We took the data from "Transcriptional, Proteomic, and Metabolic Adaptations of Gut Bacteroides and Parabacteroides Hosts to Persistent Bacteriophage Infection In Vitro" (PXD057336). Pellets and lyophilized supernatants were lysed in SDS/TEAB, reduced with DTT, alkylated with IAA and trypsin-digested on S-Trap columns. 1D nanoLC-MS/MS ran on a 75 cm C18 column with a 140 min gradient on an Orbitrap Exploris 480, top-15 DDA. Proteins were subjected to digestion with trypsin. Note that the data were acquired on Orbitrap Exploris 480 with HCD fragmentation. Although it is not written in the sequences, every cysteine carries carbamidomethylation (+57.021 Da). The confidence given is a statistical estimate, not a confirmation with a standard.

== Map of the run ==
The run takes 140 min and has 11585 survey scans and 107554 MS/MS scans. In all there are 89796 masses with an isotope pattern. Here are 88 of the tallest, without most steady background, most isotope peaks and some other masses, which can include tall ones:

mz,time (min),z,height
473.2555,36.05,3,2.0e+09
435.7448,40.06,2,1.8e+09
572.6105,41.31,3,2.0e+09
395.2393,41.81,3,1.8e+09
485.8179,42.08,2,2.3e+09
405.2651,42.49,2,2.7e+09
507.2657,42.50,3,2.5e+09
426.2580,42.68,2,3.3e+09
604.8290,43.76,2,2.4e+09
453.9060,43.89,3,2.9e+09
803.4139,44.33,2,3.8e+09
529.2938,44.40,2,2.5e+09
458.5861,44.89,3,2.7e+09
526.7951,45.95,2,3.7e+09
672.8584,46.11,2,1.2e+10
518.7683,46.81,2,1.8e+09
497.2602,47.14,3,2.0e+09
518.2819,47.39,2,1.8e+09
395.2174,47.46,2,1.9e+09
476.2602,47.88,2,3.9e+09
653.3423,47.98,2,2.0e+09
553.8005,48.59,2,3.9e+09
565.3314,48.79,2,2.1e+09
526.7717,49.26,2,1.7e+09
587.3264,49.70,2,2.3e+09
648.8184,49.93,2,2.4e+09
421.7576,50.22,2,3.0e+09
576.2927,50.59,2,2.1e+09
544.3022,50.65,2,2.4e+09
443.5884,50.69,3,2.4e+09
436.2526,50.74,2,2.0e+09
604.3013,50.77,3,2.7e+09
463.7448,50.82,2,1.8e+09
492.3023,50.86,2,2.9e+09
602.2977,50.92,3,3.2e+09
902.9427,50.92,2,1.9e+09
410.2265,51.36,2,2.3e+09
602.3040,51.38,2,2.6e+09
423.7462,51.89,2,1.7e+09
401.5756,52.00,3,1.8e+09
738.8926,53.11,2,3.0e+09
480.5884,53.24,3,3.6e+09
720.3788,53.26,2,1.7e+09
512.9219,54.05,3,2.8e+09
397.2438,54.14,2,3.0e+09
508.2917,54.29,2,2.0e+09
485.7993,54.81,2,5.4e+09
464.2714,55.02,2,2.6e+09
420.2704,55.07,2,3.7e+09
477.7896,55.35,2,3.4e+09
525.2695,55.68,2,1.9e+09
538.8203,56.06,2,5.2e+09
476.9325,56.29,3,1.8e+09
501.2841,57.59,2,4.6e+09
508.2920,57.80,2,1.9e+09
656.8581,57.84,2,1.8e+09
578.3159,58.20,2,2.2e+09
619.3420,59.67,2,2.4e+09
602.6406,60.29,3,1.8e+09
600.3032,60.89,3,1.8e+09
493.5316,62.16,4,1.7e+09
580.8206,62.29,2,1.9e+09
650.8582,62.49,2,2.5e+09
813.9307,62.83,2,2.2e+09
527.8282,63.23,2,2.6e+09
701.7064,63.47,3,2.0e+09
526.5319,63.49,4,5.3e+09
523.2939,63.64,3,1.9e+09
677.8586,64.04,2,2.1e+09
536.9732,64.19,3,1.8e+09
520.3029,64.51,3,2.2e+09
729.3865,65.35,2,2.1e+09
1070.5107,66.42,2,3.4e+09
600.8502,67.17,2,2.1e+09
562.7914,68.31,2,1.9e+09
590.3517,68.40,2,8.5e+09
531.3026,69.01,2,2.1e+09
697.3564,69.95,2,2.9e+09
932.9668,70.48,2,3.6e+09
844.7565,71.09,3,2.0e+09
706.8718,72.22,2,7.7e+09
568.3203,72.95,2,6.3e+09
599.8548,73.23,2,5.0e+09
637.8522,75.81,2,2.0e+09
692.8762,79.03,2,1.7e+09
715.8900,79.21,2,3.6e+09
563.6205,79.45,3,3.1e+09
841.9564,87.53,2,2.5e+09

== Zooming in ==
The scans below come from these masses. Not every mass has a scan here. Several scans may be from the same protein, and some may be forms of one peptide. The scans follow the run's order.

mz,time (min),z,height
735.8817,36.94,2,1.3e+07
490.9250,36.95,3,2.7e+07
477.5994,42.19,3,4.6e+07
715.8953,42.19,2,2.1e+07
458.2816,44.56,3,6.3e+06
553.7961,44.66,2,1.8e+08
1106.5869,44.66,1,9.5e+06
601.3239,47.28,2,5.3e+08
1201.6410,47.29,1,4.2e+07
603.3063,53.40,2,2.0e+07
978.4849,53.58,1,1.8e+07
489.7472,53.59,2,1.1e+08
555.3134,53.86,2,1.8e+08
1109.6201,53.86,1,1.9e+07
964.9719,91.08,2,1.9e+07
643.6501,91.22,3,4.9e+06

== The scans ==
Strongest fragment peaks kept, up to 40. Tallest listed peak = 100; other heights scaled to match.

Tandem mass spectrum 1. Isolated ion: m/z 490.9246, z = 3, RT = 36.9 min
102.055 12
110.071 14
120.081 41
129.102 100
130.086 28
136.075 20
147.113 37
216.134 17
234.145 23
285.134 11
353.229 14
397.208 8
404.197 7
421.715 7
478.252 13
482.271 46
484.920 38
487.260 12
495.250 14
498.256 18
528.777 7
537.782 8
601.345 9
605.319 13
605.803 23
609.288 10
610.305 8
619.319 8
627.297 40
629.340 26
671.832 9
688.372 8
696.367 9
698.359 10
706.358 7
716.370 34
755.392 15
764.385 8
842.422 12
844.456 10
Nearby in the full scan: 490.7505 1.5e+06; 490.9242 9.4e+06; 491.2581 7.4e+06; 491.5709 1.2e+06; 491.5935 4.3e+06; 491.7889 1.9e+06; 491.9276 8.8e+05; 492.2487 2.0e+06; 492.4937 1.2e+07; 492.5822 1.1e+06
Peak assignments:
102.06 Imm-E
120.08 Imm-F
129.10 y1-H2O
130.09 y1-NH3
136.08 Imm-Y
147.11 y1
216.13 y2-H2O
234.15 y2
353.23 b3
397.21 y3
421.72 y7^2+
478.25 b8-H2O^2+
482.27 b4
484.92 prec-H2O^3+
487.26 b8^2+
495.25 y8^2+
498.26 y4
528.78 b9-H2O^2+
537.78 b9^2+
601.35 a5
609.29 y5-H2O
610.31 b10-H2O^2+
619.32 b10^2+
627.30 y5
629.34 b5
688.37 a6
698.36 b6-H2O
716.37 b6
755.39 y6
842.42 y7
Interpretation: RPVEFSKETYSK
Confidence in the match: confident, 99%
Next best: n/a
Source protein: Peptidylprolyl isomerase (DWX27_04350, A0AAQ0LQM7, Bacteroides intestinalis)

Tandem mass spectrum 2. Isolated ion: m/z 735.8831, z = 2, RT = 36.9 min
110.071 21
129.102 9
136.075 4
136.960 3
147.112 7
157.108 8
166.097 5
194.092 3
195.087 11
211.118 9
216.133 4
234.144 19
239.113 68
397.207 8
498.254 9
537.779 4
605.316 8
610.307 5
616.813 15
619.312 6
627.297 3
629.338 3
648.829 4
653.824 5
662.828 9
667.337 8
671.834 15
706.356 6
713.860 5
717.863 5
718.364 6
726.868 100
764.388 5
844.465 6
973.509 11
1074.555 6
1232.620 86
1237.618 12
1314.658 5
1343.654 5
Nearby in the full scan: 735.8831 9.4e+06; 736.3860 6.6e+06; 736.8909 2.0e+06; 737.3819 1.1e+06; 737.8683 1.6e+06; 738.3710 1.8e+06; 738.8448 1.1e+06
Same neutral mass as scan 1, in a different charge state and at about the same time. The peaks in common include scan 1's b5, b9^2+, b10^2+, y1, y2, y3, y4 and y5.
Peak assignments:
129.10 y1-H2O
136.08 Imm-Y
147.11 y1
216.13 y2-H2O
234.14 y2
397.21 y3
498.25 y4
537.78 b9^2+
610.31 b10-H2O^2+
619.31 b10^2+
627.30 y5
629.34 b5
648.83 y11-H2O^2+
653.82 b11-H2O^2+
662.83 b11^2+
844.47 b7
973.51 b8
1074.56 b9
1237.62 b10
1314.66 y11
Interpretation: RPVEFSKETYSK
Confidence in the match: confident, 99%
Next best: n/a
Source protein: Peptidylprolyl isomerase (DWX27_04350, A0AAQ0LQM7, Bacteroides intestinalis)

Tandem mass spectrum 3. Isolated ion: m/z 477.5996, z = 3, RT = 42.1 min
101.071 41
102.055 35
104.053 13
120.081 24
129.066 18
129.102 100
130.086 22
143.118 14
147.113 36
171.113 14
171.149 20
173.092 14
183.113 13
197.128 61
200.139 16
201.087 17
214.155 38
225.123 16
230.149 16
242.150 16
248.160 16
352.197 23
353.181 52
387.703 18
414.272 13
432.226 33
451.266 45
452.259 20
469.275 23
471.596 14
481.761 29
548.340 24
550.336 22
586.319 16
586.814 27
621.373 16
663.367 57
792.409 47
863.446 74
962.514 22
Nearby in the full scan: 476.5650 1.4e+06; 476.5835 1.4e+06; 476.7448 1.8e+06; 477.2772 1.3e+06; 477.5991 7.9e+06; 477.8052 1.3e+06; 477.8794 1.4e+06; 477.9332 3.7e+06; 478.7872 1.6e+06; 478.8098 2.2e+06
Peak assignments:
101.07 a1
102.06 Imm-E
129.10 y1-H2O
130.09 y1-NH3
143.12 internal-VA-CO
147.11 y1
171.11 internal-VA
173.09 internal-AT
201.09 internal-AE
214.16 a2
225.12 b2-NH3
230.15 y2-H2O
242.15 b2
248.16 y2
352.20 b3-H2O
353.18 b3-NH3
387.70 y7-H2O^2+
432.23 y8^2+
451.27 b4-H2O
469.28 b4
471.60 prec-H2O^3+
481.76 y9^2+
548.34 y5
550.34 b5-H2O
586.32 y11-H2O^2+
586.81 y11-NH3^2+
621.37 b6-H2O
663.37 y6
792.41 y7
863.45 y8
962.51 y9
Interpretation: QIQVVAEDATKTK
Confidence in the match: confident, 99%
Next best: n/a
Source protein: Peptidylprolyl isomerase (DWX27_04350, A0AAQ0LQM7, Bacteroides intestinalis)

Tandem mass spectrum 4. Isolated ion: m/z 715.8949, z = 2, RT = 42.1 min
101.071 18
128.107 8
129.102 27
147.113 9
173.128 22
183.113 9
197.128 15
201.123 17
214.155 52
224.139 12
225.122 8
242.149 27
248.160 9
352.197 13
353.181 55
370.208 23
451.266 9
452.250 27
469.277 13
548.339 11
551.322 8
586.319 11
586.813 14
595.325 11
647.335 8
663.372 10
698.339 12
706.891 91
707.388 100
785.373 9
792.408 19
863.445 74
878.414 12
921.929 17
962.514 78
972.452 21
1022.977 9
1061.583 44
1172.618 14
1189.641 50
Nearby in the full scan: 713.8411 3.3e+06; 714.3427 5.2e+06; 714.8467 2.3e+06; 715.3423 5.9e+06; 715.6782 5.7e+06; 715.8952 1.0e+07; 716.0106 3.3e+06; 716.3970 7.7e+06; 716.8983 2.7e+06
The same neutral mass as scan 3, in a different charge state and at about the same time. Shared peaks include that scan's b4, y1, y2, y5, y6, y7, y8 and y9.
Peak assignments:
101.07 a1
129.10 y1-H2O
147.11 y1
214.16 a2
224.14 b2-H2O
225.12 b2-NH3
242.15 b2
248.16 y2
352.20 b3-H2O
353.18 b3-NH3
370.21 b3
451.27 b4-H2O
452.25 b4-NH3
469.28 b4
548.34 y5
551.32 b5-NH3
586.32 y11-H2O^2+
586.81 y11-NH3^2+
595.33 y11^2+
663.37 y6
706.89 prec-H2O^2+
707.39 prec-NH3^2+
792.41 y7
863.45 y8
962.51 y9
1061.58 y10
1172.62 y11-NH3
1189.64 y11
Interpretation: QIQVVAEDATKTK
Confidence in the match: confident, 99%
Next best: n/a
Source protein: Peptidylprolyl isomerase (DWX27_04350, A0AAQ0LQM7, Bacteroides intestinalis)

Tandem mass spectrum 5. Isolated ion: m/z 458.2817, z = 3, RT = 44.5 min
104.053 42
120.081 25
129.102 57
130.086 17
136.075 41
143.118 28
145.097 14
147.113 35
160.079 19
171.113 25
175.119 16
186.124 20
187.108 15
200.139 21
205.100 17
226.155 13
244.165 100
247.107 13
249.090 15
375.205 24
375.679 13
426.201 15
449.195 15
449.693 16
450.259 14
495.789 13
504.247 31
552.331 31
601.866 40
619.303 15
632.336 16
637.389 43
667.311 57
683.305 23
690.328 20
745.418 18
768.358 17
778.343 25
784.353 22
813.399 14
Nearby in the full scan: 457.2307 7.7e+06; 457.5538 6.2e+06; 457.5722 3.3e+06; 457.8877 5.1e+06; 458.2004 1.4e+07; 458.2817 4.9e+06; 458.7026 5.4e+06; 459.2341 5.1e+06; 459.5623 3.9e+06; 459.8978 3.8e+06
Peak assignments:
120.08 Imm-F
129.10 y1-H2O
130.09 y1-NH3
143.12 a2
147.11 y1
171.11 b2
495.79 y8^2+
552.33 y9^2+
601.87 y10^2+
637.39 y11^2+
Interpretation: VAVIKRPVEFSK
Confidence in the match: probable, 90%
Next best: n/a
Source protein: Peptidylprolyl isomerase (DWX27_04350, A0AAQ0LQM7, Bacteroides intestinalis)
Probable co-eluting peptide: M(+15.99)TYEMPK, 2+, precursor 458.20. Ions: y2 244.17, b2 249.09, y3 375.21, y4 504.25, y5 667.31, y6 768.36

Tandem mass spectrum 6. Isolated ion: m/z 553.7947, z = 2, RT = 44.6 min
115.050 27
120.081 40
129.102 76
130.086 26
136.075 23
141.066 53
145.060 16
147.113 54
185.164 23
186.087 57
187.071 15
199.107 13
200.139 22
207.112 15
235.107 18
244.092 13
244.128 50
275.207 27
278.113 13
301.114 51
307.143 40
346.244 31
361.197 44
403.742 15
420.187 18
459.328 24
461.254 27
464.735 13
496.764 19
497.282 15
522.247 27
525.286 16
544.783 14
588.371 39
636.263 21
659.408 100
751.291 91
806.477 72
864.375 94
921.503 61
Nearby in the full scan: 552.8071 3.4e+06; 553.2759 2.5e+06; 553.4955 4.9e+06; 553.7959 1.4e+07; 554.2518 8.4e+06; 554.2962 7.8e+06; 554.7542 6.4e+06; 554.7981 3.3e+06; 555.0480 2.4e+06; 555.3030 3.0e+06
Peak assignments:
115.05 b2
120.08 Imm-F
129.10 y1-H2O
130.09 y1-NH3
147.11 y1
186.09 b3
187.07 internal-AD
200.14 internal-AK
244.09 internal-GAD
275.21 y2
301.11 b4
346.24 y3
403.74 y7^2+
459.33 y4
461.25 y8^2+
525.29 y10^2+
588.37 y5
659.41 y6
806.48 y7
921.50 y8
Interpretation: GGADFAEIAKK
Confidence in the match: confident, 99%
Next best: n/a
Source protein: Peptidylprolyl isomerase (DWX27_04350, A0AAQ0LQM7, Bacteroides intestinalis)
Probable co-eluting peptide: SGVIDDDVCK, 2+, precursor 554.25. Ions: b2 145.06, b3 244.13, y2 307.14, y5 636.26, y6 751.29, y7 864.38

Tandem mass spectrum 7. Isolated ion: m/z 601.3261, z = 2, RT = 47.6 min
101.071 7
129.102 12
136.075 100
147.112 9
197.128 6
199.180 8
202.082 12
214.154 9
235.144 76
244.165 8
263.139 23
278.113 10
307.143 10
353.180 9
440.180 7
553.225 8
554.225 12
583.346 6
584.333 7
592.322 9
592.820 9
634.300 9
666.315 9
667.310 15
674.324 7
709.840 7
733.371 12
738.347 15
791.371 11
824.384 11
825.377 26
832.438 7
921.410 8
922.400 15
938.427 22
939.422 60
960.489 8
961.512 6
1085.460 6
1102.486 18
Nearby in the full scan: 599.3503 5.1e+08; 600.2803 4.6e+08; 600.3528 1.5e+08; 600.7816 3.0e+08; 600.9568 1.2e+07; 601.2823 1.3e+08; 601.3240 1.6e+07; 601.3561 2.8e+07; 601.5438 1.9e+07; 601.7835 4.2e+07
Compared with scan 4, this peptide measures about 229.14 Da lighter. Recurring here: that scan's y1. Moved by the same mass: that scan's y8 to 634.30 (y6 here), y9 to 733.37 (y7 here), y10 to 832.44 (y8 here), y11 to 960.49 (y9 here).
Peak assignments:
101.07 a1
129.10 y1-H2O
147.11 y1
214.15 a2
353.18 b3-NH3
592.32 prec-H2O^2+
592.82 prec-H2O^2+ iso1
634.30 y6
733.37 y7
832.44 y8
960.49 y9
Interpretation: QIQVVAEDATK
Confidence in the match: probable, 90%
Next best: n/a
Source protein: Peptidylprolyl isomerase (DWX27_04350, A0AAQ0LQM7, Bacteroides intestinalis)

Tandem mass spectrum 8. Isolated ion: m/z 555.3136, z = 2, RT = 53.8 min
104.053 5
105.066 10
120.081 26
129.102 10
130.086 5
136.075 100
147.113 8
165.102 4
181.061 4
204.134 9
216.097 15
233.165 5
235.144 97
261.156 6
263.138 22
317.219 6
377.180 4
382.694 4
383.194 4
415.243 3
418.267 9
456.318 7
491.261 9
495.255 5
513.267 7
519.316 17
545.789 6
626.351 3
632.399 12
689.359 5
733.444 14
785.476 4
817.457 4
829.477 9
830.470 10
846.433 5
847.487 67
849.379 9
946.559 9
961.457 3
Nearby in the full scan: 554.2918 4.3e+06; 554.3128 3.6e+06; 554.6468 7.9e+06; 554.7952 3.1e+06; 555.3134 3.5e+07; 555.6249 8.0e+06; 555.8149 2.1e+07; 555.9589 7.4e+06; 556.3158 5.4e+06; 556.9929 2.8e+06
Peak assignments:
129.10 y1-H2O
130.09 y1-NH3
136.08 Imm-Y
147.11 y1
204.13 y2
216.10 internal-NT
235.14 a2
263.14 b2
317.22 y3
377.18 b3
415.24 y8-H2O^2+
418.27 y4
519.32 y5
632.40 y6
733.44 y7
829.48 y8-H2O
830.47 y8-NH3
847.49 y8
946.56 y9
Interpretation: YVNTITTLGK
Confidence in the match: confident, 99%
Next best: n/a
Source protein: Peptidylprolyl isomerase (DWX27_04350, A0AAQ0LQM7, Bacteroides intestinalis)

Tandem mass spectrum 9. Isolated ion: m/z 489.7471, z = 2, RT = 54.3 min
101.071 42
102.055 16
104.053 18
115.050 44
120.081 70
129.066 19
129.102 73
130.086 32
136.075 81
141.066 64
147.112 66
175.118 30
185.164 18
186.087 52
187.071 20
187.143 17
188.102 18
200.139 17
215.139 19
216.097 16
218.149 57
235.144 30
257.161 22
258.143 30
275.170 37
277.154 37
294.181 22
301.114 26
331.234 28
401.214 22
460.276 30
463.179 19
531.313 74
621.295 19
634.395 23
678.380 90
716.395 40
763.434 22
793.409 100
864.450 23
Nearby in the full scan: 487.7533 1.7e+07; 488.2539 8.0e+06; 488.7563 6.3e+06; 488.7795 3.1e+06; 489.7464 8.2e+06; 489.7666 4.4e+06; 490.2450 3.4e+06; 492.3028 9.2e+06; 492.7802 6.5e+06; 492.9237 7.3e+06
Against scan 6, this peptide measures about 128.10 Da lighter. Recurring here: that scan's b2, b3, b4 and y1. Shifted by that mass: that scan's y3 to 218.15 (y2 here), y4 to 331.23 (y3 here), y5 to 460.28 (y4 here), y6 to 531.31 (y5 here), y7 to 678.38 (y6 here).
Peak assignments:
101.07 internal-GA-CO
102.06 Imm-E
115.05 b2
120.08 Imm-F
129.07 internal-GA
129.10 y1-H2O
130.09 y1-NH3
147.11 y1
186.09 b3
187.07 internal-AD
200.14 y2-H2O
218.15 y2
301.11 b4
331.23 y3
460.28 y4
463.18 internal-DFAE
531.31 y5
678.38 y6
793.41 y7
864.45 y8
Interpretation: GGADFAEIAK
Confidence in the match: confident, 99%
Next best: n/a
Source protein: Peptidylprolyl isomerase (DWX27_04350, A0AAQ0LQM7, Bacteroides intestinalis)

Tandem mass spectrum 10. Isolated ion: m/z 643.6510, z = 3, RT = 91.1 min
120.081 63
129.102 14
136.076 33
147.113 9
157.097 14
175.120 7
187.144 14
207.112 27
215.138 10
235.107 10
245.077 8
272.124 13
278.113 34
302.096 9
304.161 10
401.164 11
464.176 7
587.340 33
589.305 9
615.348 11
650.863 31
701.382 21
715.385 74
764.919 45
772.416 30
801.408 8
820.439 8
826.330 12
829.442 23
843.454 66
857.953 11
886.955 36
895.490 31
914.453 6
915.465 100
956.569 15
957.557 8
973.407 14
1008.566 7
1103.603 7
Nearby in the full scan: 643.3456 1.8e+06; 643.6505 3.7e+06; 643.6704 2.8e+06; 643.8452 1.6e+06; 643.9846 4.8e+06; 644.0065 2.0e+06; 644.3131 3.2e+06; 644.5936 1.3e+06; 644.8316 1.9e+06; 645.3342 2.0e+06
Peak assignments:
120.08 Imm-F
129.10 y1-H2O
136.08 Imm-Y
147.11 y1
207.11 a2
235.11 b2
464.18 b4
587.34 y5
701.38 y6
772.42 y7
826.33 b7
843.45 y8
973.41 b8
1103.60 y10
Interpretation: AYNDFSQFIAANPTLEK
Confidence in the match: confident, 99%
Next best: n/a
Source protein: Peptidylprolyl isomerase (DWX27_04350, A0AAQ0LQM7, Bacteroides intestinalis)

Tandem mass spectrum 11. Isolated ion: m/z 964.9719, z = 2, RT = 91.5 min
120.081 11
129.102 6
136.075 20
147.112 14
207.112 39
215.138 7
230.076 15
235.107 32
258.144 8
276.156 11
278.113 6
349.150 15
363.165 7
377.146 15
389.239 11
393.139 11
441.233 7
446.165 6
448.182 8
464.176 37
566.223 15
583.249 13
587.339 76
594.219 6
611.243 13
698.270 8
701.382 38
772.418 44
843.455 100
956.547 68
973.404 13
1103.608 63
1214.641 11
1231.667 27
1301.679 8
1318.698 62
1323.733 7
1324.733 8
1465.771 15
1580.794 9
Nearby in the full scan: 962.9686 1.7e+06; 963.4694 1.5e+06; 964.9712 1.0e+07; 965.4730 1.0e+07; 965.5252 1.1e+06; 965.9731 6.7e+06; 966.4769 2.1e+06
Same neutral mass as scan 10, in a different charge state and at about the same time. The peaks in common include scan 10's b4, b8, y1, y5, y6, y7, y8 and y10.
Peak assignments:
120.08 Imm-F
129.10 y1-H2O
136.08 Imm-Y
147.11 y1
207.11 a2
215.14 internal-TL
230.08 internal-ND
235.11 b2
258.14 y2-H2O
276.16 y2
278.11 internal-YN
349.15 b3
363.17 internal-FSQ
377.15 internal-NDF
389.24 y3
393.14 internal-YND
441.23 internal-PTLE
446.17 b4-H2O
464.18 b4
583.25 a5
587.34 y5
594.22 b5-NH3
611.24 b5
698.27 b6
701.38 y6
772.42 y7
843.46 y8
956.55 y9
973.40 b8
1103.61 y10
1214.64 y11-NH3
1231.67 y11
1301.68 y12-NH3
1318.70 y12
1465.77 y13
1580.79 y14
Interpretation: AYNDFSQFIAANPTLEK
Confidence in the match: confident, 99%
Next best: n/a
Source protein: Peptidylprolyl isomerase (DWX27_04350, A0AAQ0LQM7, Bacteroides intestinalis)

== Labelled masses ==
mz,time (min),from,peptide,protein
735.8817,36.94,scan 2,RPVEFSKETYSK,Peptidylprolyl isomerase (A0AAQ0LQM7)
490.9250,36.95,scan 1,RPVEFSKETYSK,Peptidylprolyl isomerase (A0AAQ0LQM7)
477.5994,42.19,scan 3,QIQVVAEDATKTK,Peptidylprolyl isomerase (A0AAQ0LQM7)
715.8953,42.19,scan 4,QIQVVAEDATKTK,Peptidylprolyl isomerase (A0AAQ0LQM7)
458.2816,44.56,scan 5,VAVIKRPVEFSK,Peptidylprolyl isomerase (A0AAQ0LQM7)
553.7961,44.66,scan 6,GGADFAEIAKK,Peptidylprolyl isomerase (A0AAQ0LQM7)
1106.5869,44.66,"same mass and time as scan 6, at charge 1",GGADFAEIAKK,Peptidylprolyl isomerase (A0AAQ0LQM7)
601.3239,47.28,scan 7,QIQVVAEDATK,Peptidylprolyl isomerase (A0AAQ0LQM7)
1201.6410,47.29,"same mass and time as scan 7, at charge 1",QIQVVAEDATK,Peptidylprolyl isomerase (A0AAQ0LQM7)
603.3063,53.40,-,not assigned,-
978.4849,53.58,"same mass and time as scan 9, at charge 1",GGADFAEIAK,Peptidylprolyl isomerase (A0AAQ0LQM7)
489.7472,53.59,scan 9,GGADFAEIAK,Peptidylprolyl isomerase (A0AAQ0LQM7)
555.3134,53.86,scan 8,YVNTITTLGK,Peptidylprolyl isomerase (A0AAQ0LQM7)
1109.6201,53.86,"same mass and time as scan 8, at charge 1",YVNTITTLGK,Peptidylprolyl isomerase (A0AAQ0LQM7)
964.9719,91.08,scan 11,AYNDFSQFIAANPTLEK,Peptidylprolyl isomerase (A0AAQ0LQM7)
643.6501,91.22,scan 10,AYNDFSQFIAANPTLEK,Peptidylprolyl isomerase (A0AAQ0LQM7)

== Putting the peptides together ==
- Scans 1, 2, 3, 4, 5, 6, 7, 8, 9, 10 and 11: 8 peptides of Peptidylprolyl isomerase (DWX27_04350, A0AAQ0LQM7, Bacteroides intestinalis). These scans cover residues 364-376, 388-398, 425-434 and 463-496 of its 712 residues.